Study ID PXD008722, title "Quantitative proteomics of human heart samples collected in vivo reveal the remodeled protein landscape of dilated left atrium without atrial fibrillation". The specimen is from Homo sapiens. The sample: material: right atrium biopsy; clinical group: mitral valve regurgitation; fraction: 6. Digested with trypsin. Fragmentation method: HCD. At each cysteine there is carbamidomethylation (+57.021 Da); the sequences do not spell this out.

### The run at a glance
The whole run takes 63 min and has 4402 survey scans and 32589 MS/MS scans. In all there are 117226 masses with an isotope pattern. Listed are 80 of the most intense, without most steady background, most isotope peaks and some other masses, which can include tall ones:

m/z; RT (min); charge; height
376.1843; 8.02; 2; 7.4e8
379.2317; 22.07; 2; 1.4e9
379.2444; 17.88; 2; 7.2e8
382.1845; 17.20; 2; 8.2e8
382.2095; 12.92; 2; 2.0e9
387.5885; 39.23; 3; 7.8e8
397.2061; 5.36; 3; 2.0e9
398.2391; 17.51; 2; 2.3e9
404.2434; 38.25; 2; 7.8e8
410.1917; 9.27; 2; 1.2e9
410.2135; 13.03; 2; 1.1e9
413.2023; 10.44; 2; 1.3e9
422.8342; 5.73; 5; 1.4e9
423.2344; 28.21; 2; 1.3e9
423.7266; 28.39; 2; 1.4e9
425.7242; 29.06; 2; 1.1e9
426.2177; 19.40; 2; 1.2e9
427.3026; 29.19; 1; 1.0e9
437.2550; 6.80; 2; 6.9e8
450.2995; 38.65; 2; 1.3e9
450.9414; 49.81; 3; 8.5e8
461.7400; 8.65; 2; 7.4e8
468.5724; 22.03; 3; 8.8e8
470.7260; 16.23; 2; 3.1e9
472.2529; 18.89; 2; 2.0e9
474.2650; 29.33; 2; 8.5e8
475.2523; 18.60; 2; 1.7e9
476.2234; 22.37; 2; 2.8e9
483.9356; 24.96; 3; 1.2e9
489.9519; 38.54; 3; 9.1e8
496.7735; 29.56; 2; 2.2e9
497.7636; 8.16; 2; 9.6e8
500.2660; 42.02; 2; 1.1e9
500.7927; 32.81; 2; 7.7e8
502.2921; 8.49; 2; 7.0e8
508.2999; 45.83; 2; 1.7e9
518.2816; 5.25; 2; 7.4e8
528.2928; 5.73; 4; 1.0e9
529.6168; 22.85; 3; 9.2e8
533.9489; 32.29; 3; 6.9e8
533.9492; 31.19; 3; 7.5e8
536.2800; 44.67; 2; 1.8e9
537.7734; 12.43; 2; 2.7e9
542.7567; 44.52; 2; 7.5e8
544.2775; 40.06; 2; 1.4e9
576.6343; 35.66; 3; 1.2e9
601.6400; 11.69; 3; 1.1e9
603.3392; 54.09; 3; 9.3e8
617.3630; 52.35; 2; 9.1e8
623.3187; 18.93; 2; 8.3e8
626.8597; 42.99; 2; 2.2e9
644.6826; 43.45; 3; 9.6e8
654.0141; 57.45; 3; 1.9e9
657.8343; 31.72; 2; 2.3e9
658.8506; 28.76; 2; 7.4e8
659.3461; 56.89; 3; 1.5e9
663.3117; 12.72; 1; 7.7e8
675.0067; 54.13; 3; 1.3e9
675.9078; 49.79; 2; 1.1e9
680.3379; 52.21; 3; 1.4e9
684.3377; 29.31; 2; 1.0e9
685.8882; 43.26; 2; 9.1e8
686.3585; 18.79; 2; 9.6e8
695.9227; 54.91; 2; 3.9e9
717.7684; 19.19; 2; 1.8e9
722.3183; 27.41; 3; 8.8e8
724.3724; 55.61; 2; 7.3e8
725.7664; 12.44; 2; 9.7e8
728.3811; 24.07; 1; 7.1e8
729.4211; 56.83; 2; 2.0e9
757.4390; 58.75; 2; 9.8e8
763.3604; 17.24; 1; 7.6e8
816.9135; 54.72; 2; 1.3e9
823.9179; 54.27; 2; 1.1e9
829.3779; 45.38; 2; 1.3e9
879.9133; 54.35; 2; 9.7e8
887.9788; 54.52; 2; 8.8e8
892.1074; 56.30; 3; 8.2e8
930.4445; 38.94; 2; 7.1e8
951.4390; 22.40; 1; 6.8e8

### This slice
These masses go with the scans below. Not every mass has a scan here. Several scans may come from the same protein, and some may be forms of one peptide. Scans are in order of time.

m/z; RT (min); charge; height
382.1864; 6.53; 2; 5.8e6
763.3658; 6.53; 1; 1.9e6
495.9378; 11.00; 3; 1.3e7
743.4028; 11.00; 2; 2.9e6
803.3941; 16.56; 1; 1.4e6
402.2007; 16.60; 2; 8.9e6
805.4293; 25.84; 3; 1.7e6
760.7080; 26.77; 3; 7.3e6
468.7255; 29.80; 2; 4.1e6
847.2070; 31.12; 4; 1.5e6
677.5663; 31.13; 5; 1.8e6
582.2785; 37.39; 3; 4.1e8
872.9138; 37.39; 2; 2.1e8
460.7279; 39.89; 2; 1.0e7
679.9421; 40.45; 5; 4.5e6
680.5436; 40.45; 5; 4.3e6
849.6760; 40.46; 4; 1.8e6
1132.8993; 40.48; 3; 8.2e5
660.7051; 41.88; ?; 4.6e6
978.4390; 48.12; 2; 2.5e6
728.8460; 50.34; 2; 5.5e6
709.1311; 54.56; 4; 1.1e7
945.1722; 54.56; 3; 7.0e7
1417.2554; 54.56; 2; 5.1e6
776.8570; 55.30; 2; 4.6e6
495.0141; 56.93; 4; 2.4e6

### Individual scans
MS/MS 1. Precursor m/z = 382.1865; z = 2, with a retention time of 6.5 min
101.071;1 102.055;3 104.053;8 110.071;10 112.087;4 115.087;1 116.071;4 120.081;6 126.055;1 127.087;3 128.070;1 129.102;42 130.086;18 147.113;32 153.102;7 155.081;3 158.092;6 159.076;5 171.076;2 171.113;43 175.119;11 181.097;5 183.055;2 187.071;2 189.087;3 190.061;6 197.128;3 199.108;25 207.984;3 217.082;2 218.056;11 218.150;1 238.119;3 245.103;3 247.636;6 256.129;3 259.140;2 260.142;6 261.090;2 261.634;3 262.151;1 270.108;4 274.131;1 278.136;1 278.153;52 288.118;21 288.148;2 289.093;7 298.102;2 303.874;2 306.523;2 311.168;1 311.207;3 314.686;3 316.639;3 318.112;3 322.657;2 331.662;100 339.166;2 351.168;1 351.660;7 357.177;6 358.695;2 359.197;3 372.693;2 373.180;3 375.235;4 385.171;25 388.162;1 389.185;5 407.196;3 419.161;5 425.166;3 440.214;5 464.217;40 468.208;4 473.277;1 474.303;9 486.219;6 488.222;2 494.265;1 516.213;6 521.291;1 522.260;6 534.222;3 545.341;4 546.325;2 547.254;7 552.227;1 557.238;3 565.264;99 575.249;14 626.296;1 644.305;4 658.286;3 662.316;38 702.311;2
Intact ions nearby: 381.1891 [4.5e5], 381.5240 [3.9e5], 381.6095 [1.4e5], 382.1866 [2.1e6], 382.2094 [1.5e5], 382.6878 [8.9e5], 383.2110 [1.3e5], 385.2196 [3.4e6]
Shortlist:
  TPTGEMK (near certain)
From: Myosin light chain 4 (MYL4, P12829)
Peak labels:
| m/z | ion |
|---|---|
| 147.113 | y1 +K |
| 278.153 | y2 +M |
| 407.196 | y3 +E |
| 464.217 | y4 +G |
| 565.264 | y5 +T |
| 662.316 | y6 +P |
| 331.662 | y6²⁺ |
| 199.108 | b2 +TP |
| 357.177 | b4 +TG |
| 486.219 | b5 +E |
| 129.102 | y1-H2O |
| 130.086 | y1-NH3 |
| 260.142 | y2-H2O |
| 389.185 | y3-H2O |
| 547.254 | y5-H2O |
| 274.131 | y5-H2O²⁺ |
| 644.305 | y6-H2O |
| 322.657 | y6-H2O²⁺ |
| 181.097 | b2-H2O |
| 339.166 | b4-H2O |
| 468.208 | b5-H2O |
| 171.113 | a2 |
| 373.180 | prec-H2O²⁺ |
| 159.076 | internal-TG |
| 187.071 | internal-GE |
| 238.119 | internal-PTG-H2O |
| 256.129 | internal-PTG |
| 261.090 | internal-EM |
| 270.108 | internal-TGE-H2O |
| 288.118 | internal-TGE |
| 318.112 | internal-GEM |
| 385.171 | internal-PTGE |
| 419.161 | internal-TGEM |
| 516.213 | internal-PTGEM |
| 102.055 | Imm-E |
| 104.053 | Imm-M |

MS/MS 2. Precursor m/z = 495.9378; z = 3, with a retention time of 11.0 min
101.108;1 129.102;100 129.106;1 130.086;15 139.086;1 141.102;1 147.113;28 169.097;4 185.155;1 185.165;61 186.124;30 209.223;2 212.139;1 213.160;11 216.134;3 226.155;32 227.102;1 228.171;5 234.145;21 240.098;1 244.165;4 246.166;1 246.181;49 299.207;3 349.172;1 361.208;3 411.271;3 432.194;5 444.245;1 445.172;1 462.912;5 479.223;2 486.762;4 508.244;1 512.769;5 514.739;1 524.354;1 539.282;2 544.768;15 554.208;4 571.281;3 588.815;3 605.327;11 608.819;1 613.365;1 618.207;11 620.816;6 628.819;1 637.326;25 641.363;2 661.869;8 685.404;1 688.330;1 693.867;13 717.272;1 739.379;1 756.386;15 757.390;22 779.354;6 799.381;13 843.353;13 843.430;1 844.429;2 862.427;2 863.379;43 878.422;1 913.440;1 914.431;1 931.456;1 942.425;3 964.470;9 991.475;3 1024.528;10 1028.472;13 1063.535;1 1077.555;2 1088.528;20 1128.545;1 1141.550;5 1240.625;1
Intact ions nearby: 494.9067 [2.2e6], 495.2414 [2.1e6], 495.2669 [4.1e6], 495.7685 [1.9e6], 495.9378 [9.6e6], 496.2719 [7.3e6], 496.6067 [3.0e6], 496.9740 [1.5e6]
Shortlist:
  VLGKPKPEEM(ox)N(deam)VK (near certain)
From: Myosin light chain 4 (MYL4, P12829)
Peak labels:
| m/z | ion |
|---|---|
| 147.113 | y1 +K |
| 246.181 | y2 +V |
| 361.208 | y3 +N(deam) |
| 508.244 | y4 +M(ox) |
| 863.379 | y7 +PEE |
| 432.194 | y7²⁺ |
| 991.475 | y8 +K |
| 1088.528 | y9 +P |
| 544.768 | y9²⁺ |
| 608.819 | y10²⁺ +K |
| 637.326 | y11²⁺ +G |
| 693.867 | y12²⁺ +L |
| 462.912 | y12³⁺ |
| 213.160 | b2 +VL |
| 1240.625 | b11 |
| 620.816 | b11²⁺ |
| 129.102 | y1-H2O |
| 130.086 | y1-NH3 |
| 228.171 | y2-H2O |
| 444.245 | y4-CH4SO |
| 799.381 | y7-CH4SO |
| 1024.528 | y9-CH4SO |
| 512.769 | y9-CH4SO²⁺ |
| 605.327 | y11-CH4SO²⁺ |
| 628.819 | y11-NH3²⁺ |
| 661.869 | y12-CH4SO²⁺ |
| 185.165 | a2 |
| 186.124 | internal-GK |
| 226.155 | internal-KP |
| 227.102 | internal-PE |
| 299.207 | internal-LGK |
| 411.271 | internal-GKPK |
| 618.207 | internal-PEEM(ox)N(deam) |
| 717.272 | internal-PEEM(ox)N(deam)V |
| 101.108 | Imm-K |

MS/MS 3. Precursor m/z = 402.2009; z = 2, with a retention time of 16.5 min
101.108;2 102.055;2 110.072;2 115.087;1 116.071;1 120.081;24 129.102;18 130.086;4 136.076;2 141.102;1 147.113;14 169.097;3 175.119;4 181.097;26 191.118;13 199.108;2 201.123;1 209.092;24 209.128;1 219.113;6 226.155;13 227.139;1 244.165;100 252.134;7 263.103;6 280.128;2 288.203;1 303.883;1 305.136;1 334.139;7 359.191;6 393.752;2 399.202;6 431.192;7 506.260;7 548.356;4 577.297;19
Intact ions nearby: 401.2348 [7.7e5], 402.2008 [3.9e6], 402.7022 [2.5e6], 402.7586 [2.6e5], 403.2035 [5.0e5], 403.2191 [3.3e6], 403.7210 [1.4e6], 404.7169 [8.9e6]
Shortlist:
  EPAFDPK (near certain)
From: Myosin light chain 4 (MYL4, P12829)
Peak labels:
| m/z | ion |
|---|---|
| 147.113 | y1 +K |
| 244.165 | y2 +P |
| 359.191 | y3 +D |
| 506.260 | y4 +F |
| 577.297 | y5 +A |
| 129.102 | y1-H2O |
| 130.086 | y1-NH3 |
| 226.155 | y2-H2O |
| 227.139 | y2-NH3 |
| 209.092 | b2-H2O |
| 280.128 | b3-H2O |
| 102.055 | a1 |
| 199.108 | a2 |
| 141.102 | internal-PA-CO |
| 169.097 | internal-PA |
| 191.118 | internal-AF-CO |
| 219.113 | internal-AF |
| 263.103 | internal-FD |
| 334.139 | internal-AFD |
| 431.192 | internal-PAFD |
| 101.108 | Imm-K |
| 120.081 | Imm-F |

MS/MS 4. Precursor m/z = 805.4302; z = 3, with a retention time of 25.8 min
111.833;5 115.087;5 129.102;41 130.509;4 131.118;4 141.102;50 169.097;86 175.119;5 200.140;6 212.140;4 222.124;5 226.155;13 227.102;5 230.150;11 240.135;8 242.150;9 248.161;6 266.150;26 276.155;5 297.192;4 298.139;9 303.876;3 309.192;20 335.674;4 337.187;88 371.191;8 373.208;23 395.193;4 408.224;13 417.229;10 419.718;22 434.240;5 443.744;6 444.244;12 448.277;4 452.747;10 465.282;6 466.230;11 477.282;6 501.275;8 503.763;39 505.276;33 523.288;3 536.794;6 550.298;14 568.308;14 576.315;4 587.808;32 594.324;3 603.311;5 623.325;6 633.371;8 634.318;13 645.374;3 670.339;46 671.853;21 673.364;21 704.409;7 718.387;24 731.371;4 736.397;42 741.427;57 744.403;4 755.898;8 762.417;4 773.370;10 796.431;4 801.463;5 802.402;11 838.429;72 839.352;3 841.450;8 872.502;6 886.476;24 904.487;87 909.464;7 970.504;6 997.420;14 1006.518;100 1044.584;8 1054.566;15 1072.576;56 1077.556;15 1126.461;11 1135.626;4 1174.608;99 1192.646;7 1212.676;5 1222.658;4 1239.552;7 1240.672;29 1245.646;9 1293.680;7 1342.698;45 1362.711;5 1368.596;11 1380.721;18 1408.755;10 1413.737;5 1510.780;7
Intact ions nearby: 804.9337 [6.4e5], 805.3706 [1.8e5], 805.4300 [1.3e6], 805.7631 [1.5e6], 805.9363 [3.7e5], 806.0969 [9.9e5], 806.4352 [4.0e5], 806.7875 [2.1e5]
Shortlist:
  EAAKPAPAPAPAPAPAPAPAPEAPKE (near certain)
From: Myosin light chain 4 (MYL4, P12829)
Peak labels:
| m/z | ion |
|---|---|
| 276.155 | y2 +KE |
| 373.208 | y3 +P |
| 444.244 | y4 +A |
| 670.339 | y6 +PE |
| 335.674 | y6²⁺ |
| 371.191 | y7²⁺ +A |
| 838.429 | y8 +P |
| 419.718 | y8²⁺ |
| 909.464 | y9 +A |
| 1006.518 | y10 +P |
| 503.763 | y10²⁺ |
| 1077.556 | y11 +A |
| 1174.608 | y12 +P |
| 587.808 | y12²⁺ |
| 1245.646 | y13 +A |
| 623.325 | y13²⁺ |
| 1342.698 | y14 +P |
| 671.853 | y14²⁺ |
| 1413.737 | y15 +A |
| 1510.780 | y16 +P |
| 755.898 | y16²⁺ |
| 762.417 | y25³⁺ |
| 568.308 | b6 |
| 736.397 | b8 +PA |
| 417.229 | b9²⁺ +P |
| 904.487 | b10 +A |
| 452.747 | b10²⁺ |
| 501.275 | b11²⁺ +P |
| 1072.576 | b12 +A |
| 536.794 | b12²⁺ |
| 1240.672 | b14 +PA |
| 1408.755 | b16 +PA |
| 240.135 | b5-H2O²⁺ |
| 550.298 | b6-H2O |
| 718.387 | b8-H2O |
| 408.224 | b9-H2O²⁺ |
| 886.476 | b10-H2O |
| 443.744 | b10-H2O²⁺ |
| 1054.566 | b12-H2O |
| 576.315 | b13-H2O²⁺ |
| 1222.658 | b14-H2O |
| 744.403 | b17-H2O²⁺ |
| 1044.584 | a12 |
| 1212.676 | a14 |
| 141.102 | internal-PA-CO |
| 169.097 | internal-PA |
| 200.140 | internal-AK |
| 226.155 | internal-KP |
| 227.102 | internal-PE |
| 266.150 | internal-PAP |
| 297.192 | internal-AKP |
| 298.139 | internal-APE |
| 337.187 | internal-PAPA |
| 395.193 | internal-PAPE |
| 434.240 | internal-PAPAP |
| 466.230 | internal-PAPEA |
| 505.276 | internal-PAPAPA |
| 523.288 | internal-PEAPK |

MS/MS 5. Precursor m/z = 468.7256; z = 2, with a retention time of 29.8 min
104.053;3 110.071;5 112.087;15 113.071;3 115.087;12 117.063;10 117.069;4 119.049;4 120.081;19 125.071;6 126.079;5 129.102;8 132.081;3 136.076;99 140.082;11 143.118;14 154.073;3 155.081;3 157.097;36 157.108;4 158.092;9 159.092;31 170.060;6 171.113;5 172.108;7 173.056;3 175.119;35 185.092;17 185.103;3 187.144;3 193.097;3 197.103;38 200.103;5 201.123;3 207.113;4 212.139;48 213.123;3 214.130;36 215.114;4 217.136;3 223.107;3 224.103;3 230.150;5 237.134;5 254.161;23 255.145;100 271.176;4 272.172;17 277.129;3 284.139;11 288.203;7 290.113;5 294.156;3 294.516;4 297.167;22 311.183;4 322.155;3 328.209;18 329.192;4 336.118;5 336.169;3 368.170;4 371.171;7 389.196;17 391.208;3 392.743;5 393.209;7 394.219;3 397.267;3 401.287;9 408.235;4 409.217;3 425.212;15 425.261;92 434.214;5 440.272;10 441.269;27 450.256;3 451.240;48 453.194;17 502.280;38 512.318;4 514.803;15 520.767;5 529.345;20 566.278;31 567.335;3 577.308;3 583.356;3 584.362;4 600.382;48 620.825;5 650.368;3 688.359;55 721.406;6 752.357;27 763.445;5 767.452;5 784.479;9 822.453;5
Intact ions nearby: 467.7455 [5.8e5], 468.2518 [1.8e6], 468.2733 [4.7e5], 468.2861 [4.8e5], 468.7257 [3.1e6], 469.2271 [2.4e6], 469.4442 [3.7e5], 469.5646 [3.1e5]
Shortlist:
  SPWLMM(ox)R (very likely)
  SPWLM(ox)MR (long shot)
From: Telethonin (TCAP, O15273)
Peak labels for the leading candidate:
| m/z | ion |
|---|---|
| 175.119 | y1 +R |
| 322.155 | y2 +M(ox) |
| 453.194 | y3 +M |
| 566.278 | y4 +L |
| 752.357 | y5 +W |
| 425.212 | y6²⁺ +P |
| 185.092 | b2 +SP |
| 371.171 | b3 +W |
| 157.108 | y1-H2O |
| 158.092 | y1-NH3 |
| 389.196 | y3-CH4SO |
| 502.280 | y4-CH4SO |
| 688.359 | y5-CH4SO |
| 368.170 | y5-NH3²⁺ |
| 393.209 | y6-CH4SO²⁺ |
| 157.097 | a2 |
| 104.053 | Imm-M |
| 112.087 | Imm-R-NH3 |
| 159.092 | Imm-W |
Further peaks fit a co-eluting peptide: DGYAQILR (2+, m/z 468.25): b2 173.056, y2 288.203, b3 336.118, y3 401.287, y4 529.345, y5 600.382, y6 763.445

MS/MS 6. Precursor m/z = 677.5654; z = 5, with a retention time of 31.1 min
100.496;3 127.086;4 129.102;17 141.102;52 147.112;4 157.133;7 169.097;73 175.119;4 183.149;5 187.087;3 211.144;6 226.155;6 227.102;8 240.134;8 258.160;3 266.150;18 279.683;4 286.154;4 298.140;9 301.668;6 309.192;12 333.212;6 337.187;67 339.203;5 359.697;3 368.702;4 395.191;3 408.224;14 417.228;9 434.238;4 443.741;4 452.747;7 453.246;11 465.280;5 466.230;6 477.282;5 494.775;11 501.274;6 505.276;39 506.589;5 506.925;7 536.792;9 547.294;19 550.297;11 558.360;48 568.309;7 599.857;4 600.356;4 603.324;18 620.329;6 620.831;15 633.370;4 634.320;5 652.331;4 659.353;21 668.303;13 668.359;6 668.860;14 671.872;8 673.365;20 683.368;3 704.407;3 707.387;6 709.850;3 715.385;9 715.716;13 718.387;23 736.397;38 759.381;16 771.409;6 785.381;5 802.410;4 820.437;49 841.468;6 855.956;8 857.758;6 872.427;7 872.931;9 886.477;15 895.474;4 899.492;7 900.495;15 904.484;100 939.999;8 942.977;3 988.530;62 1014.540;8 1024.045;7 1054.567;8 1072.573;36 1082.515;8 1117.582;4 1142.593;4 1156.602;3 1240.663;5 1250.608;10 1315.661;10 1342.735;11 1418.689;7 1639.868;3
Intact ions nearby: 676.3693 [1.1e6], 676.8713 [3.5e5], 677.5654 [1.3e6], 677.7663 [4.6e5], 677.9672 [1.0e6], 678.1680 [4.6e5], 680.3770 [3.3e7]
Compared with scan 4, this peptide measures about 969.52 Da heavier. Shared peaks include that scan's b8, b9²⁺, b10, b10²⁺, b11²⁺, b12, b12²⁺ and b14. Shifted by that mass, divided by the ion's charge: scan 4's y3 to 1342.735 (y12 here), y6 to 1639.868 (y15 here), y6²⁺ to 820.437 (y15²⁺ here), y7²⁺ to 855.956 (y16²⁺ here).
Shortlist:
  EAAKPAPAPAPAPAPAPAPAPEAPKEPAFDPKSVK (near certain)
From: Myosin light chain 4 (MYL4, P12829)
Peak labels:
| m/z | ion |
|---|---|
| 147.112 | y1 +K |
| 333.212 | y3 +SV |
| 558.360 | y5 +PK |
| 279.683 | y5²⁺ |
| 494.775 | y9²⁺ |
| 1117.582 | y10 +E |
| 1342.735 | y12 +PK |
| 671.872 | y12²⁺ |
| 707.387 | y13²⁺ +A |
| 1639.868 | y15 +PE |
| 820.437 | y15²⁺ |
| 547.294 | y15³⁺ |
| 855.956 | y16²⁺ +A |
| 603.324 | y17³⁺ +P |
| 939.999 | y18²⁺ +A |
| 659.353 | y19³⁺ +P |
| 1024.045 | y20²⁺ +A |
| 715.385 | y21³⁺ +P |
| 771.409 | y23³⁺ +PA |
| 568.309 | b6 |
| 736.397 | b8 +PA |
| 368.702 | b8²⁺ |
| 417.228 | b9²⁺ +P |
| 904.484 | b10 +A |
| 452.747 | b10²⁺ |
| 501.274 | b11²⁺ +P |
| 1072.573 | b12 +A |
| 536.792 | b12²⁺ |
| 1240.663 | b14 +PA |
| 620.831 | b14²⁺ |
| 129.102 | y1-H2O |
| 895.474 | y17-H2O²⁺ |
| 240.134 | b5-H2O²⁺ |
| 550.297 | b6-H2O |
| 718.387 | b8-H2O |
| 359.697 | b8-H2O²⁺ |
| 408.224 | b9-H2O²⁺ |
| 886.477 | b10-H2O |
| 443.741 | b10-H2O²⁺ |
| 1054.567 | b12-H2O |
| 141.102 | internal-PA-CO |
| 169.097 | internal-PA |
| 226.155 | internal-KP |
| 227.102 | internal-PE |
| 266.150 | internal-PAP |
| 298.140 | internal-APE |
| 337.187 | internal-PAPA |
| 395.191 | internal-PAPE |
| 434.238 | internal-PAPAP |
| 466.230 | internal-PAPEA |
| 505.276 | internal-PAPAPA |
| 652.331 | internal-PEAPKE |
| 715.716 | y21³⁺+i |

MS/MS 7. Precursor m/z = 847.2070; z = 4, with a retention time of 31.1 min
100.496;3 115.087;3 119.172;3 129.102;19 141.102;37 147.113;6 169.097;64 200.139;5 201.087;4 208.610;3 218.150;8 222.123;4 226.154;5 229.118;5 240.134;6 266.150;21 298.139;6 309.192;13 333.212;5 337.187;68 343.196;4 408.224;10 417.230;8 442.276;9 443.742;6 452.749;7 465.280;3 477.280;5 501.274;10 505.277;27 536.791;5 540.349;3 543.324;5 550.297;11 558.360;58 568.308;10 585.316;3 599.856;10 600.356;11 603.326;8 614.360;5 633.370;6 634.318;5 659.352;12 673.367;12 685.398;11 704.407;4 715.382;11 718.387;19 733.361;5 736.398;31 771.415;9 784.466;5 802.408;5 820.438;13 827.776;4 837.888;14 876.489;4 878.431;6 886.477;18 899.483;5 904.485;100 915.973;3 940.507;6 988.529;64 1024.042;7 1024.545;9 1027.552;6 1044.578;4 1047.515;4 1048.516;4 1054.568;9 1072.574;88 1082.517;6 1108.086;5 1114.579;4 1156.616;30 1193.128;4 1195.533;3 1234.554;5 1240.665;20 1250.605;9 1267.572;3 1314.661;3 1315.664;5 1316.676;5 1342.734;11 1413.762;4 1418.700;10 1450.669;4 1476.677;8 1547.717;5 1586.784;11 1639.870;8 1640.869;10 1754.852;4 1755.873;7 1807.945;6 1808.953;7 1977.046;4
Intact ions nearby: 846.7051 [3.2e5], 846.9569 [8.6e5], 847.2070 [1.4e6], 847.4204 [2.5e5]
Shortlist:
  EAAKPAPAPAPAPAPAPAPAPEAPKEPAFDPKSVK selected as M+2 (near certain)
From: Myosin light chain 4 (MYL4, P12829)
Peak labels:
| m/z | ion |
|---|---|
| 147.113 | y1 +K |
| 333.212 | y3 +SV |
| 558.360 | y5 +PK |
| 1342.734 | y12 |
| 1413.762 | y13 +A |
| 1639.870 | y15 +PE |
| 820.438 | y15²⁺ |
| 1807.945 | y17 +PA |
| 603.326 | y17³⁺ |
| 659.352 | y19³⁺ +PA |
| 1024.042 | y20²⁺ +A |
| 715.382 | y21³⁺ +P |
| 1108.086 | y22²⁺ +A |
| 1156.616 | y23²⁺ +P |
| 771.415 | y23³⁺ |
| 201.087 | b2 +EA |
| 568.308 | b6 |
| 736.398 | b8 +PA |
| 417.230 | b9²⁺ +P |
| 904.485 | b10 +A |
| 452.749 | b10²⁺ |
| 501.274 | b11²⁺ +P |
| 1072.574 | b12 +A |
| 536.791 | b12²⁺ |
| 585.316 | b13²⁺ +P |
| 1240.665 | b14 +A |
| 129.102 | y1-H2O |
| 540.349 | y5-H2O |
| 240.134 | b5-H2O²⁺ |
| 550.297 | b6-H2O |
| 718.387 | b8-H2O |
| 408.224 | b9-H2O²⁺ |
| 886.477 | b10-H2O |
| 443.742 | b10-H2O²⁺ |
| 1054.568 | b12-H2O |
| 876.489 | a10 |
| 1044.578 | a12 |
| 141.102 | internal-PA-CO |
| 169.097 | internal-PA |
| 200.139 | internal-AK |
| 226.154 | internal-KP |
| 266.150 | internal-PAP |
| 298.139 | internal-APE |
| 337.187 | internal-PAPA |
| 505.277 | internal-PAPAPA |
| 1024.545 | y20²⁺+i |
| 1640.869 | y15+i |
| 1808.953 | y17+i |

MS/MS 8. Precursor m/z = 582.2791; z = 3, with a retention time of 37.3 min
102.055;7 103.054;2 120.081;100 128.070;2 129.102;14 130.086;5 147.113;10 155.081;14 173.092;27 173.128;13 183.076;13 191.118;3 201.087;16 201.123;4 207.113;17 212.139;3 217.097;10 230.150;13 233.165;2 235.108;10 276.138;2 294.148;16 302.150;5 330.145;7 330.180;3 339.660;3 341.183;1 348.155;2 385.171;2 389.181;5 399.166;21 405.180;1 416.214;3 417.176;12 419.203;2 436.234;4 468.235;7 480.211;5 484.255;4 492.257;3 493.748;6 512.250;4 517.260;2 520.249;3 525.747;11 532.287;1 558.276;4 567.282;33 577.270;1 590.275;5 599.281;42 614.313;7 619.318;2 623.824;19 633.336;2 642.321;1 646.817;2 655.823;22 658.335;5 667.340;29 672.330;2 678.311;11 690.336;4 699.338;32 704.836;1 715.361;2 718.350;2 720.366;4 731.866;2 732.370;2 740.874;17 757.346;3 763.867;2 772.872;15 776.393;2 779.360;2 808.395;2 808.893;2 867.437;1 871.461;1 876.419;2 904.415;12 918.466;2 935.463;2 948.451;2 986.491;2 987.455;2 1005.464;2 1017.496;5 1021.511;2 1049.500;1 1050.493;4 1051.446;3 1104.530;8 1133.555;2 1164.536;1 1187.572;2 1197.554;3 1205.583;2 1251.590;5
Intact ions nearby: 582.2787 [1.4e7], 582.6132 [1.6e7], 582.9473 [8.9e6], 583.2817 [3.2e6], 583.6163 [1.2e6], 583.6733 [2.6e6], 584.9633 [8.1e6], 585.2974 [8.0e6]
Shortlist:
  EAFSLFDRTPTGEM(ox)K (near certain)
From: Myosin light chain 4 (MYL4, P12829)
Peak labels:
| m/z | ion |
|---|---|
| 147.113 | y1 +K |
| 294.148 | y2 +M(ox) |
| 480.211 | y4 +GE |
| 678.311 | y6 +PT |
| 339.660 | y6²⁺ |
| 779.360 | y7 +T |
| 935.463 | y8 +R |
| 468.235 | y8²⁺ |
| 1050.493 | y9 +D |
| 525.747 | y9²⁺ |
| 1197.554 | y10 +F |
| 599.281 | y10²⁺ |
| 655.823 | y11²⁺ +L |
| 699.338 | y12²⁺ +S |
| 772.872 | y13²⁺ +F |
| 808.395 | y14²⁺ +A |
| 201.087 | b2 +EA |
| 348.155 | b3 +F |
| 129.102 | y1-H2O |
| 130.086 | y1-NH3 |
| 230.150 | y2-CH4SO |
| 276.138 | y2-H2O |
| 405.180 | y3-H2O |
| 416.214 | y4-CH4SO |
| 517.260 | y5-CH4SO |
| 614.313 | y6-CH4SO |
| 715.361 | y7-CH4SO |
| 871.461 | y8-CH4SO |
| 436.234 | y8-CH4SO²⁺ |
| 986.491 | y9-CH4SO |
| 493.748 | y9-CH4SO²⁺ |
| 1133.555 | y10-CH4SO |
| 567.282 | y10-CH4SO²⁺ |
| 590.275 | y10-H2O²⁺ |
| 623.824 | y11-CH4SO²⁺ |
| 646.817 | y11-H2O²⁺ |
| 667.340 | y12-CH4SO²⁺ |
| 690.336 | y12-H2O²⁺ |
| 740.874 | y13-CH4SO²⁺ |
| 763.867 | y13-H2O²⁺ |
| 776.393 | y14-CH4SO²⁺ |
| 183.076 | b2-H2O |
| 330.145 | b3-H2O |
| 417.176 | b4-H2O |
| 948.451 | b8-H2O |
| 1049.500 | b9-H2O |
| 102.055 | a1 |
| 173.092 | a2 |
| 173.128 | internal-SL-CO |
| 201.123 | internal-SL |
| 207.113 | internal-FS-CO |
| 217.097 | internal-FS-H2O |
| 235.108 | internal-FS |
| 385.171 | internal-PTGE |
| 419.203 | internal-FDR |
| 520.249 | internal-FDRT |
| 532.287 | internal-LFDR |
| 120.081 | Imm-F |
| 808.893 | y14²⁺+i |

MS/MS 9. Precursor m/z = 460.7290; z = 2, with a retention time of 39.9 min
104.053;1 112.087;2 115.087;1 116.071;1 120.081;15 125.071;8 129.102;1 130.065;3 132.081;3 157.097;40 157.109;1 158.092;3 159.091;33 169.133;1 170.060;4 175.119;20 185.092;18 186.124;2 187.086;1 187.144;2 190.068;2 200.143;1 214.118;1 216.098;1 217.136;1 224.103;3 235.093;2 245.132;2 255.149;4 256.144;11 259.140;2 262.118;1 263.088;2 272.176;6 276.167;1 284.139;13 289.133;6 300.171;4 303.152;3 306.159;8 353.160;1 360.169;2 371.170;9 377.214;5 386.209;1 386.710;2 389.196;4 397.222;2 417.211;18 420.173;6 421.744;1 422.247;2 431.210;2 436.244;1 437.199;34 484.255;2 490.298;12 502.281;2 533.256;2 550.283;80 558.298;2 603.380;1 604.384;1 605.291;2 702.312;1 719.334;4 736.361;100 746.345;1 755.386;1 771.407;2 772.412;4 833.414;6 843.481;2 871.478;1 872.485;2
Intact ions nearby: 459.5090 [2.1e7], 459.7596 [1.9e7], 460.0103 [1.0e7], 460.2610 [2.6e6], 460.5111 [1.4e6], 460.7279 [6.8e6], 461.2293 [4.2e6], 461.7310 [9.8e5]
Relative to scan 5, the neutral mass is about 15.99 Da lighter. Recurring here: that scan's b2, b3 and y1. Shifted by that mass, divided by the ion's charge: scan 5's y2 to 306.159, y3 to 437.199, y4 to 550.283, y5 to 736.361, y6²⁺ to 417.211.
Shortlist:
  SPWLMMR (near certain)
From: Telethonin (TCAP, O15273)
Peak labels:
| m/z | ion |
|---|---|
| 175.119 | y1 +R |
| 306.159 | y2 +M |
| 437.199 | y3 +M |
| 550.283 | y4 +L |
| 736.361 | y5 +W |
| 833.414 | y6 +P |
| 417.211 | y6²⁺ |
| 185.092 | b2 +SP |
| 371.170 | b3 +W |
| 484.255 | b4 +L |
| 157.109 | y1-H2O |
| 158.092 | y1-NH3 |
| 289.133 | y2-NH3 |
| 420.173 | y3-NH3 |
| 533.256 | y4-NH3 |
| 719.334 | y5-NH3 |
| 360.169 | y5-NH3²⁺ |
| 353.160 | b3-H2O |
| 157.097 | a2 |
| 217.136 | internal-LM-CO |
| 235.093 | internal-MM-CO |
| 245.132 | internal-LM |
| 256.144 | internal-PW-CO |
| 263.088 | internal-MM |
| 272.176 | internal-WL-CO |
| 284.139 | internal-PW |
| 300.171 | internal-WL |
| 397.222 | internal-PWL |
| 431.210 | internal-WLM |
| 104.053 | Imm-M |
| 112.087 | Imm-R-NH3 |
| 159.091 | Imm-W |
Further peaks fit a co-eluting peptide: RKGTDVNVFNTILTTR (4+, m/z 459.51): y2 276.167, y3 377.214, y4 490.298, b5 558.298, y5 603.380, b7 771.407

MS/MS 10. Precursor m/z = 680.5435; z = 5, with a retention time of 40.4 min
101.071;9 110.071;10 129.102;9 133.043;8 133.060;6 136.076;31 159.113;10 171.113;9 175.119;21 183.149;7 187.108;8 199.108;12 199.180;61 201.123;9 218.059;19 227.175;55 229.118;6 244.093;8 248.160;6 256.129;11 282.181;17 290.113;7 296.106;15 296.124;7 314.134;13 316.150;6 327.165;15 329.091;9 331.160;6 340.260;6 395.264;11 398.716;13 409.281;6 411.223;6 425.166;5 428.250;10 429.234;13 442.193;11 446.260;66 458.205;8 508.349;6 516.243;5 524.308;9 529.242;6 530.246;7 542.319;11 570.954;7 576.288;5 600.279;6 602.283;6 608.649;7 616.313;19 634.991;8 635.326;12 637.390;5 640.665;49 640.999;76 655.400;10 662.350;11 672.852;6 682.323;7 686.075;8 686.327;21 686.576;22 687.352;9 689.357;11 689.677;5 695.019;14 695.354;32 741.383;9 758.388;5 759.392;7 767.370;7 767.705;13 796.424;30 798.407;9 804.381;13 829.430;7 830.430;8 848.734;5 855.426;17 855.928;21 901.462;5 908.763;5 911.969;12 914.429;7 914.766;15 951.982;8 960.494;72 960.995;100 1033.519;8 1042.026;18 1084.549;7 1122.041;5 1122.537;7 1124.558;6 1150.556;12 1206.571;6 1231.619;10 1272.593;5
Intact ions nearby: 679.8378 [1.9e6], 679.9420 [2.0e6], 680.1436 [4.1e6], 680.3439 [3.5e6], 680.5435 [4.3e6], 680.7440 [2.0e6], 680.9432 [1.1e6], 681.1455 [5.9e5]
Shortlist:
  ILLSVEPTDQGCYPLNNHLFCKPCHVKR selected as M+3 (near certain)
From: Filamin-binding LIM protein 1 (FBLIM1, Q8WUP2)
Peak labels:
| m/z | ion |
|---|---|
| 175.119 | y1 +R |
| 796.424 | y6 |
| 398.716 | y6²⁺ |
| 1084.549 | y8 +CK |
| 1231.619 | y9 +F |
| 616.313 | y9²⁺ |
| 672.852 | y10²⁺ +L |
| 741.383 | y11²⁺ +H |
| 798.407 | y12²⁺ +N |
| 855.426 | y13²⁺ +N |
| 911.969 | y14²⁺ +L |
| 960.494 | y15²⁺ +P |
| 640.665 | y15³⁺ |
| 1042.026 | y16²⁺ +Y |
| 695.019 | y16³⁺ |
| 1122.041 | y17²⁺ +C |
| 1150.556 | y18²⁺ +G |
| 767.370 | y18³⁺ |
| 914.429 | y22³⁺ |
| 227.175 | b2 +IL |
| 340.260 | b3 +L |
| 655.400 | b6 +SVE |
| 951.982 | y15-NH3²⁺ |
| 1033.519 | y16-NH3²⁺ |
| 409.281 | b4-H2O |
| 508.349 | b5-H2O |
| 637.390 | b6-H2O |
| 199.180 | a2 |
| 296.124 | internal-PTD-H2O |
| 314.134 | internal-PTD |
| 316.150 | internal-SVE |
| 429.234 | internal-LSVE |
| 442.193 | internal-PTDQ |
| 576.288 | internal-PLNNH |
| 101.071 | Imm-Q |
| 110.071 | Imm-H |
| 133.043 | Imm-C(cam) |
| 136.076 | Imm-Y |
| 640.999 | y15³⁺+i |
| 695.354 | y16³⁺+i |
| 767.705 | y18³⁺+i |
| 855.928 | y13²⁺+i |
| 914.766 | y22³⁺+i |
| 960.995 | y15²⁺+i |
| 1122.537 | y17²⁺+i |

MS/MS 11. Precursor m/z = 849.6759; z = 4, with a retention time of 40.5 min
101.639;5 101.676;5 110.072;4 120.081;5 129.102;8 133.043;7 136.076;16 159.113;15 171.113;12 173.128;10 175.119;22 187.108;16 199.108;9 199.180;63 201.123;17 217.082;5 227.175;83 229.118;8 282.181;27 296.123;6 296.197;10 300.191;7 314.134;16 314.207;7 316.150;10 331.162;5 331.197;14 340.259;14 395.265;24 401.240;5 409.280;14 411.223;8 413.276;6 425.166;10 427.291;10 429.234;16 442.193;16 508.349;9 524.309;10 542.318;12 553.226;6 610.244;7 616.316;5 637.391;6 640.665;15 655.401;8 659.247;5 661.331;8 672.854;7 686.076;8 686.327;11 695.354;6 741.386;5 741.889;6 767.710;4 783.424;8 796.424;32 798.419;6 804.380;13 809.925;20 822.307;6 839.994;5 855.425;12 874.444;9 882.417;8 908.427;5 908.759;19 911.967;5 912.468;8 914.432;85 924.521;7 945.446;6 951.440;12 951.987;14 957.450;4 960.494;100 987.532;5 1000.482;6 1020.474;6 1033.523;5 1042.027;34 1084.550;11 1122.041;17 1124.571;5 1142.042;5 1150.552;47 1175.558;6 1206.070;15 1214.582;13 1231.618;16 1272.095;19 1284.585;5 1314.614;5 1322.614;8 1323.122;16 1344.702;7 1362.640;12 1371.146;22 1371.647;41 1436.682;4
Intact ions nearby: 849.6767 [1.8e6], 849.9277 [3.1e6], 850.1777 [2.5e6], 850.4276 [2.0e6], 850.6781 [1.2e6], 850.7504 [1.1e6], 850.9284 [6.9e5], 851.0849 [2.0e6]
Shortlist:
  ILLSVEPTDQGCYPLNNHLFCKPCHVKR (near certain)
From: Filamin-binding LIM protein 1 (FBLIM1, Q8WUP2)
Peak labels:
| m/z | ion |
|---|---|
| 175.119 | y1 +R |
| 796.424 | y6 |
| 924.521 | y7 +K |
| 1084.550 | y8 +C |
| 1231.618 | y9 +F |
| 616.316 | y9²⁺ |
| 1344.702 | y10 +L |
| 672.854 | y10²⁺ |
| 741.386 | y11²⁺ +H |
| 855.425 | y13²⁺ +NN |
| 911.967 | y14²⁺ +L |
| 960.494 | y15²⁺ +P |
| 640.665 | y15³⁺ |
| 1042.027 | y16²⁺ +Y |
| 1122.041 | y17²⁺ +C |
| 1150.552 | y18²⁺ +G |
| 1214.582 | y19²⁺ +Q |
| 1272.095 | y20²⁺ +D |
| 1322.614 | y21²⁺ +T |
| 1371.146 | y22²⁺ +P |
| 914.432 | y22³⁺ |
| 957.450 | y23³⁺ +E |
| 227.175 | b2 +IL |
| 340.259 | b3 +L |
| 427.291 | b4 +S |
| 655.401 | b6 +VE |
| 951.987 | y15-NH3²⁺ |
| 1142.042 | y18-NH3²⁺ |
| 1206.070 | y19-NH3²⁺ |
| 1362.640 | y22-NH3²⁺ |
| 409.280 | b4-H2O |
| 508.349 | b5-H2O |
| 637.391 | b6-H2O |
| 199.180 | a2 |
| 159.113 | internal-SV-CO |
| 171.113 | internal-PT-CO |
| 173.128 | internal-LS-CO |
| 187.108 | internal-SV |
| 199.108 | internal-PT |
| 201.123 | internal-LS |
| 217.082 | internal-TD |
| 229.118 | internal-VE |
| 282.181 | internal-LSV-H2O |
| 296.123 | internal-PTD-H2O |
| 296.197 | internal-LLS-H2O |
| 300.191 | internal-LSV |
| 314.134 | internal-PTD |
| 314.207 | internal-LLS |
| 316.150 | internal-SVE |
| 413.276 | internal-LLSV |
| 429.234 | internal-LSVE |
| 442.193 | internal-PTDQ |
| 659.247 | internal-PTDQGC |
| 110.072 | Imm-H |
| 120.081 | Imm-F |
| 133.043 | Imm-C(cam) |
| 136.076 | Imm-Y |
| 741.889 | y11²⁺+i |
| 912.468 | y14²⁺+i |
| 1323.122 | y21²⁺+i |
| 1371.647 | y22²⁺+i |

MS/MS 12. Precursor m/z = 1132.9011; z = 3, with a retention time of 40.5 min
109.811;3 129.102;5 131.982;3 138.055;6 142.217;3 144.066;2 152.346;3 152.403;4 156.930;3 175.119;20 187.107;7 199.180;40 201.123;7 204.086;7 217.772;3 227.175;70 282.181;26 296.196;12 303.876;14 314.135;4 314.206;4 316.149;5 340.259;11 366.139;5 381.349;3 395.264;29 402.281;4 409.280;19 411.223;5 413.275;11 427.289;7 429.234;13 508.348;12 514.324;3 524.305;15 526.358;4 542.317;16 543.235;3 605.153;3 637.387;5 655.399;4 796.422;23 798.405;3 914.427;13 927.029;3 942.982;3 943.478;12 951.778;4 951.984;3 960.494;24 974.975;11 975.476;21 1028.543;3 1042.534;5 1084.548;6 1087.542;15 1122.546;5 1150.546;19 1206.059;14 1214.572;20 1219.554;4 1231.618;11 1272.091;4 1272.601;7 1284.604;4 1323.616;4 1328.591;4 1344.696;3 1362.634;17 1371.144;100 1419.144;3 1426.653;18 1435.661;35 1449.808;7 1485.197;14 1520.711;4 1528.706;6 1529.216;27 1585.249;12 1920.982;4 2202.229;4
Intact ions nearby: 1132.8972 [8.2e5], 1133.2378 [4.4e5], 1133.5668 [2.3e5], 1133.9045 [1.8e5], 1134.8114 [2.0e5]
Shortlist:
  ILLSVEPTDQGCYPLNNHLFCKPCHVKR selected as M+1 (near certain)
From: Filamin-binding LIM protein 1 (FBLIM1, Q8WUP2)
Peak labels:
| m/z | ion |
|---|---|
| 175.119 | y1 +R |
| 402.281 | y3 +VK |
| 796.422 | y6 +PCH |
| 1084.548 | y8 +CK |
| 1231.618 | y9 +F |
| 1344.696 | y10 +L |
| 798.405 | y12²⁺ +NH |
| 960.494 | y15²⁺ +PLN |
| 1150.546 | y18²⁺ +GCY |
| 1214.572 | y19²⁺ +Q |
| 1272.091 | y20²⁺ +D |
| 1371.144 | y22²⁺ +PT |
| 1435.661 | y23²⁺ +E |
| 1485.197 | y24²⁺ +V |
| 1528.706 | y25²⁺ +S |
| 1585.249 | y26²⁺ +L |
| 227.175 | b2 +IL |
| 340.259 | b3 +L |
| 427.289 | b4 +S |
| 526.358 | b5 +V |
| 655.399 | b6 +E |
| 951.984 | y15-NH3²⁺ |
| 1206.059 | y19-NH3²⁺ |
| 1362.634 | y22-NH3²⁺ |
| 1426.653 | y23-H2O²⁺ |
| 409.280 | b4-H2O |
| 508.348 | b5-H2O |
| 637.387 | b6-H2O |
| 199.180 | a2 |
| 187.107 | internal-SV |
| 201.123 | internal-LS |
| 296.196 | internal-LLS-H2O |
| 314.135 | internal-PTD |
| 314.206 | internal-LLS |
| 316.149 | internal-SVE |
| 413.275 | internal-LLSV |
| 429.234 | internal-LSVE |
| 1272.601 | y20²⁺+i |
| 1529.216 | y25²⁺+i |

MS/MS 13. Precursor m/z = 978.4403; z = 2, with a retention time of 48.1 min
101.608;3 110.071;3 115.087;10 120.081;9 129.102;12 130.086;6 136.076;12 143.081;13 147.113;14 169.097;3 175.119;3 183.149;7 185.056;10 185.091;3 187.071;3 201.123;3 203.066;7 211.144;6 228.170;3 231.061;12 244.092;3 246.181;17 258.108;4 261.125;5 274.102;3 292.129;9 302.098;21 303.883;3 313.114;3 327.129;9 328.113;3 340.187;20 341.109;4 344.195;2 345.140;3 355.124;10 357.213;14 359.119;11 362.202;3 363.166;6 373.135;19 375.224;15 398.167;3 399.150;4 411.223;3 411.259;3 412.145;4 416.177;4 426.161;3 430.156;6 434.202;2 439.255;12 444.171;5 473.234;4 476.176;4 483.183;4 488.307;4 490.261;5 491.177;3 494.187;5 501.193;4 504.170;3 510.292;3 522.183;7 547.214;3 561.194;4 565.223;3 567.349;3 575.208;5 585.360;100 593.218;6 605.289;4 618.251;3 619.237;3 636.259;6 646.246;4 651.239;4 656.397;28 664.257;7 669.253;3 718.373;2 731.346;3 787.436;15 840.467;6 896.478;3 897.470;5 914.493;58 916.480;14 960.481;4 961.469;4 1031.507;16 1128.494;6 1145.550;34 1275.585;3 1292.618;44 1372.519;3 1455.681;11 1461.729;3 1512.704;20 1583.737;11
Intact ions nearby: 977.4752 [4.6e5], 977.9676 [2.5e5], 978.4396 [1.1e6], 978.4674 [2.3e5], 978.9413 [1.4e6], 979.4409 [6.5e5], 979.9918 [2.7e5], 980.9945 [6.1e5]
Shortlist:
  AAN(deam)DAGYFNDEMAPIEVK (near certain)
From: 3-ketoacyl-CoA thiolase, mitochondrial (ACAA2, P42765)
Peak labels:
| m/z | ion |
|---|---|
| 147.113 | y1 +K |
| 246.181 | y2 +V |
| 375.224 | y3 +E |
| 488.307 | y4 +I |
| 585.360 | y5 +P |
| 656.397 | y6 +A |
| 787.436 | y7 +M |
| 916.480 | y8 +E |
| 1031.507 | y9 +D |
| 1145.550 | y10 +N |
| 1292.618 | y11 +F |
| 1455.681 | y12 +Y |
| 1512.704 | y13 +G |
| 1583.737 | y14 +A |
| 143.081 | b2 +AA |
| 258.108 | b3 +N(deam) |
| 373.135 | b4 +D |
| 444.171 | b5 +A |
| 501.193 | b6 +G |
| 664.257 | b7 +Y |
| 129.102 | y1-H2O |
| 130.086 | y1-NH3 |
| 228.170 | y2-H2O |
| 357.213 | y3-H2O |
| 567.349 | y5-H2O |
| 1275.585 | y11-NH3 |
| 355.124 | b4-H2O |
| 426.161 | b5-H2O |
| 483.183 | b6-H2O |
| 646.246 | b7-H2O |
| 115.087 | a2 |
| 345.140 | a4 |
| 416.177 | a5 |
| 636.259 | a7 |
| 169.097 | internal-AP |
| 183.149 | internal-PI-CO |
| 187.071 | internal-AN(deam) |
| 203.066 | internal-N(deam)D-CO |
| 211.144 | internal-PI |
| 231.061 | internal-N(deam)D |
| 244.092 | internal-DAG |
| 292.129 | internal-AGY |
| 302.098 | internal-AN(deam)D |
| 340.187 | internal-PIE |
| 341.109 | internal-NDE-H2O |
| 359.119 | internal-NDE |
| 411.223 | internal-APIE |
| 439.255 | internal-PIEV |
| 120.081 | Imm-F |
| 136.076 | Imm-Y |

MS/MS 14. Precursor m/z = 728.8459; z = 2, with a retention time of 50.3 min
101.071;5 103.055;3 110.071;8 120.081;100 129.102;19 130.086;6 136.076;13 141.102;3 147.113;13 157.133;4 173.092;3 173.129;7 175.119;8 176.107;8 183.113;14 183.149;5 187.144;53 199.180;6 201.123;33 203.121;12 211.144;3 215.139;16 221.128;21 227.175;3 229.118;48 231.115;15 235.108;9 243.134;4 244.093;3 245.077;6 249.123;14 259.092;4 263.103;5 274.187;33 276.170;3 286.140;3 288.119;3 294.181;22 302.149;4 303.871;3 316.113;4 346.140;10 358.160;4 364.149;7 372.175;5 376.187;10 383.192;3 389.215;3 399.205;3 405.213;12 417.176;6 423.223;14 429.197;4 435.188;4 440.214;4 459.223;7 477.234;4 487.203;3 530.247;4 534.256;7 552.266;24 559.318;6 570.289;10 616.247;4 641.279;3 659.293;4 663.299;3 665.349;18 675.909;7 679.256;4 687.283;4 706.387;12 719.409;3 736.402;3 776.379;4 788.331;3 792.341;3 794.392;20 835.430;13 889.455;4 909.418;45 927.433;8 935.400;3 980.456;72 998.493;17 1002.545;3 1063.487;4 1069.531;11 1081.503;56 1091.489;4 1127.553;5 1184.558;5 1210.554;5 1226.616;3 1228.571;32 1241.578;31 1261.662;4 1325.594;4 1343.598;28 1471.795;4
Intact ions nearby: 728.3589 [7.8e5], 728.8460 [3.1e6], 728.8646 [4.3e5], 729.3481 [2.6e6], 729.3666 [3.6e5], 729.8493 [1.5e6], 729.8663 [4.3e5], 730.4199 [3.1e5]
Shortlist:
  IDFTADQ(deam)IEEFK (near certain)
From: Myosin light chain 4 (MYL4, P12829)
Peak labels:
| m/z | ion |
|---|---|
| 147.113 | y1 +K |
| 294.181 | y2 +F |
| 423.223 | y3 +E |
| 552.266 | y4 +E |
| 665.349 | y5 +I |
| 794.392 | y6 +Q(deam) |
| 909.418 | y7 +D |
| 980.456 | y8 +A |
| 1081.503 | y9 +T |
| 1228.571 | y10 +F |
| 1343.598 | y11 +D |
| 229.118 | b2 +ID |
| 376.187 | b3 +F |
| 477.234 | b4 +T |
| 663.299 | b6 +AD |
| 792.341 | b7 +Q(deam) |
| 129.102 | y1-H2O |
| 130.086 | y1-NH3 |
| 276.170 | y2-H2O |
| 405.213 | y3-H2O |
| 534.256 | y4-H2O |
| 776.379 | y6-H2O |
| 1063.487 | y9-H2O |
| 1210.554 | y10-H2O |
| 1325.594 | y11-H2O |
| 459.223 | b4-H2O |
| 201.123 | a2 |
| 173.092 | internal-TA |
| 215.139 | internal-Q(deam)I-CO |
| 221.128 | internal-FT-CO |
| 231.115 | internal-FT-H2O |
| 235.108 | internal-DF-CO |
| 243.134 | internal-Q(deam)I |
| 245.077 | internal-DQ(deam) |
| 249.123 | internal-FT |
| 259.092 | internal-EE |
| 263.103 | internal-DF |
| 288.119 | internal-TAD |
| 316.113 | internal-ADQ(deam) |
| 346.140 | internal-DFT-H2O |
| 358.160 | internal-DQ(deam)I |
| 364.149 | internal-DFT |
| 372.175 | internal-Q(deam)IE |
| 429.197 | internal-ADQ(deam)I |
| 435.188 | internal-DFTA |
| 487.203 | internal-DQ(deam)IE |
| 120.081 | Imm-F |

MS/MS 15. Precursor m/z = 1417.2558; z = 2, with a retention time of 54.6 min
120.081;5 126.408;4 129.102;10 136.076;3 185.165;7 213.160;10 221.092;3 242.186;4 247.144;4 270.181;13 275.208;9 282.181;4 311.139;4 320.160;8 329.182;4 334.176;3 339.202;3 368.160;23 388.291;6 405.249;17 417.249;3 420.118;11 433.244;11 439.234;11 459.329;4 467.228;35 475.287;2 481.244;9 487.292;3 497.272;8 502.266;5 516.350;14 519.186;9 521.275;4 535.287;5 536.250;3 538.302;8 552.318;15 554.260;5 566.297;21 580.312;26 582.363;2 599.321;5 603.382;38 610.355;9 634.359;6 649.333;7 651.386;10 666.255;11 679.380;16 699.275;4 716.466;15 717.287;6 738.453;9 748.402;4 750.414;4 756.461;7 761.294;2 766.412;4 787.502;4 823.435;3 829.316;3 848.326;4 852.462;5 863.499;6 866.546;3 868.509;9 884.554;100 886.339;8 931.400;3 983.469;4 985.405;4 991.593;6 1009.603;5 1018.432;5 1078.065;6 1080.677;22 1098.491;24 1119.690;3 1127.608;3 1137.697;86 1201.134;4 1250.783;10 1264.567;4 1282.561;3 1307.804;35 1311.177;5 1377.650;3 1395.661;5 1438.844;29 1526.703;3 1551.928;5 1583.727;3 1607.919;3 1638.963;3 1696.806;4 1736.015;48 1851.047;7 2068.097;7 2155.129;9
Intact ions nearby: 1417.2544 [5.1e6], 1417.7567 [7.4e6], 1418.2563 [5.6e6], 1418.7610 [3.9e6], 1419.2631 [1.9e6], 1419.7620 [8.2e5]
Shortlist:
  IVGYFVSGCDPSIMGIGPVPAISGALKK (near certain)
From: 3-ketoacyl-CoA thiolase, mitochondrial (ACAA2, P42765)
Peak labels:
| m/z | ion |
|---|---|
| 275.208 | y2 +KK |
| 388.291 | y3 +L |
| 459.329 | y4 +A |
| 516.350 | y5 +G |
| 603.382 | y6 +S |
| 716.466 | y7 +I |
| 787.502 | y8 +A |
| 884.554 | y9 +P |
| 1080.677 | y11 +PV |
| 1137.697 | y12 +G |
| 1250.783 | y13 +I |
| 1307.804 | y14 +G |
| 1438.844 | y15 +M |
| 1551.928 | y16 +I |
| 1638.963 | y17 +S |
| 1736.015 | y18 +P |
| 868.509 | y18²⁺ |
| 1851.047 | y19 +D |
| 2068.097 | y21 +GC |
| 2155.129 | y22 +S |
| 1078.065 | y22²⁺ |
| 1127.608 | y23²⁺ +V |
| 1201.134 | y24²⁺ +F |
| 1311.177 | y26²⁺ +GY |
| 213.160 | b2 +IV |
| 270.181 | b3 +G |
| 433.244 | b4 +Y |
| 580.312 | b5 +F |
| 679.380 | b6 +V |
| 766.412 | b7 +S |
| 823.435 | b8 +G |
| 983.469 | b9 +C |
| 1098.491 | b10 +D |
| 1395.661 | b13 +PSI |
| 1526.703 | b14 +M |
| 1583.727 | b15 +G |
| 1696.806 | b16 +I |
| 129.102 | y1-H2O |
| 866.546 | y9-H2O |
| 1119.690 | y12-H2O |
| 748.402 | b7-H2O |
| 1264.567 | b12-H2O |
| 1377.650 | b13-H2O |
| 185.165 | a2 |
| 242.186 | a3 |
| 405.249 | a4 |
| 552.318 | a5 |
| 651.386 | a6 |
| 221.092 | internal-GY |
| 247.144 | internal-FV |
| 282.181 | internal-PAI |
| 311.139 | internal-YF |
| 320.160 | internal-VGY |
| 329.182 | internal-AISG |
| 334.176 | internal-FVS |
| 368.160 | internal-GYF |
| 420.118 | internal-SGCD |
| 467.228 | internal-VGYF |
| 497.272 | internal-PAISGA |
| 599.321 | internal-PSIMGI |
| 120.081 | Imm-F |
| 136.076 | Imm-Y |

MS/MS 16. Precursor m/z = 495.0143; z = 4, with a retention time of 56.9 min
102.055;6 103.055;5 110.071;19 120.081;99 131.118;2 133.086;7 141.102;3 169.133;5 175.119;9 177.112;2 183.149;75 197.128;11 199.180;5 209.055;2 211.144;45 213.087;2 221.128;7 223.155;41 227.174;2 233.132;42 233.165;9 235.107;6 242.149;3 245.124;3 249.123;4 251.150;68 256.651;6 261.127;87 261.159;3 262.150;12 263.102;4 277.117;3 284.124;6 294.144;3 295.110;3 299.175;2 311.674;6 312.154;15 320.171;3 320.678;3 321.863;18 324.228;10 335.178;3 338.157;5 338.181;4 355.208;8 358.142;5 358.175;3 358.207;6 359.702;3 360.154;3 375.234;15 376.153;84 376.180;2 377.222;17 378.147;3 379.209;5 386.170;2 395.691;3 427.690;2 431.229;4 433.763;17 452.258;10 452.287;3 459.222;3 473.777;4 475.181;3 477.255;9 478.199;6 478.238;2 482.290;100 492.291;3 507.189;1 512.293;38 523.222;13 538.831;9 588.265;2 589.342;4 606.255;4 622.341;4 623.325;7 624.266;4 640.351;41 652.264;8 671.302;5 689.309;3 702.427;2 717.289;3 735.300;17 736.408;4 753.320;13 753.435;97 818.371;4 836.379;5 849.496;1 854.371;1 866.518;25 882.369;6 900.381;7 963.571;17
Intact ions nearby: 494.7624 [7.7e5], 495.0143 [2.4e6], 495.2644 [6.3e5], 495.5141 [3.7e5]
Shortlist:
  M(ox)LDFETFLPILQHISR selected as M+1 (near certain)
From: Myosin light chain 4 (MYL4, P12829)
Peak labels:
| m/z | ion |
|---|---|
| 175.119 | y1 +R |
| 262.150 | y2 +S |
| 375.234 | y3 +I |
| 512.293 | y4 +H |
| 256.651 | y4²⁺ |
| 640.351 | y5 +Q |
| 320.678 | y5²⁺ |
| 753.435 | y6 +L |
| 377.222 | y6²⁺ |
| 866.518 | y7 +I |
| 433.763 | y7²⁺ |
| 963.571 | y8 +P |
| 482.290 | y8²⁺ |
| 321.863 | y8³⁺ |
| 538.831 | y9²⁺ +L |
| 261.127 | b2 +M(ox)L |
| 376.153 | b3 +D |
| 523.222 | b4 +F |
| 652.264 | b5 +E |
| 900.381 | b7 +TF |
| 245.124 | y2-NH3 |
| 358.207 | y3-NH3 |
| 622.341 | y5-H2O |
| 623.325 | y5-NH3 |
| 311.674 | y5-H2O²⁺ |
| 736.408 | y6-NH3 |
| 849.496 | y7-NH3 |
| 473.777 | y8-NH3²⁺ |
| 197.128 | b2-CH4SO |
| 312.154 | b3-CH4SO |
| 358.142 | b3-H2O |
| 459.222 | b4-CH4SO |
| 588.265 | b5-CH4SO |
| 689.309 | b6-CH4SO |
| 735.300 | b6-H2O |
| 836.379 | b7-CH4SO |
| 882.369 | b7-H2O |
| 233.132 | a2 |
| 624.266 | a5 |
| 183.149 | internal-LP-CO |
| 199.180 | internal-IL-CO |
| 211.144 | internal-LP |
| 221.128 | internal-TF-CO |
| 223.155 | internal-HI-CO |
| 227.174 | internal-IL |
| 233.165 | internal-FL-CO |
| 235.107 | internal-DF-CO |
| 242.149 | internal-LQ |
| 249.123 | internal-TF |
| 251.150 | internal-HI |
| 261.159 | internal-FL |
| 263.102 | internal-DF |
| 277.117 | internal-FE |
| 320.171 | internal-HIS-H2O |
| 324.228 | internal-LPI |
| 338.181 | internal-HIS |
| 379.209 | internal-LQH |
| 452.287 | internal-PILQ |
| 492.291 | internal-ILQH |
| 589.342 | internal-PILQH |
| 702.427 | internal-PILQHI |
| 102.055 | Imm-E |
| 110.071 | Imm-H |
| 120.081 | Imm-F |

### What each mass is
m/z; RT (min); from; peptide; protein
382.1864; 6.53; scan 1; TPTGEMK; MYL4
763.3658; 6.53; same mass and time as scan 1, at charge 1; TPTGEMK; MYL4
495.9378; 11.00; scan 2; VLGKPKPEEM(ox)N(deam)VK; MYL4
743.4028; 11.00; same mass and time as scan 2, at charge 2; VLGKPKPEEM(ox)N(deam)VK; MYL4
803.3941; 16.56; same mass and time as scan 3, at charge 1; EPAFDPK; MYL4
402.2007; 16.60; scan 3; EPAFDPK; MYL4
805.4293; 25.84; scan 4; EAAKPAPAPAPAPAPAPAPAPEAPKE; MYL4
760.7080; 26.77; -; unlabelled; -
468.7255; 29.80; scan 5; SPWLMM(ox)R (site uncertain); TCAP
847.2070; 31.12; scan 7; EAAKPAPAPAPAPAPAPAPAPEAPKEPAFDPKSVK selected as M+2; MYL4
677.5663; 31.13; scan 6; EAAKPAPAPAPAPAPAPAPAPEAPKEPAFDPKSVK; MYL4
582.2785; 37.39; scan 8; EAFSLFDRTPTGEM(ox)K; MYL4
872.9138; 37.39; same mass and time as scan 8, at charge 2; EAFSLFDRTPTGEM(ox)K; MYL4
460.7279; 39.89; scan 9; SPWLMMR; TCAP
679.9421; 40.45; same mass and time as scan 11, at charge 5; ILLSVEPTDQGCYPLNNHLFCKPCHVKR; FBLIM1
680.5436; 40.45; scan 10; ILLSVEPTDQGCYPLNNHLFCKPCHVKR selected as M+3; FBLIM1
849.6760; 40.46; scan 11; ILLSVEPTDQGCYPLNNHLFCKPCHVKR; FBLIM1
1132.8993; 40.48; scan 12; ILLSVEPTDQGCYPLNNHLFCKPCHVKR selected as M+1; FBLIM1
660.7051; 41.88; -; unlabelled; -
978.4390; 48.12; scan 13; AAN(deam)DAGYFNDEMAPIEVK; ACAA2
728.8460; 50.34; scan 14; IDFTADQ(deam)IEEFK; MYL4
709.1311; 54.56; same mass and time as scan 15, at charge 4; IVGYFVSGCDPSIMGIGPVPAISGALKK; ACAA2
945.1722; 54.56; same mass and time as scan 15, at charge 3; IVGYFVSGCDPSIMGIGPVPAISGALKK; ACAA2
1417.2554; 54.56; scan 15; IVGYFVSGCDPSIMGIGPVPAISGALKK; ACAA2
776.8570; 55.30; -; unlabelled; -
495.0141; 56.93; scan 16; M(ox)LDFETFLPILQHISR selected as M+1; MYL4

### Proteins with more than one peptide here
- Scans 1, 2, 3, 4, 6, 7, 8, 14 and 16: 8 peptides of Myosin light chain 4 (MYL4, P12829). These scans cover residues 11-72 and 97-125 of its 197 residues.
- Scans 13 and 15: 2 peptides of 3-ketoacyl-CoA thiolase, mitochondrial (ACAA2, P42765). These scans cover residues 192-209 and 279-306 of its 397 residues.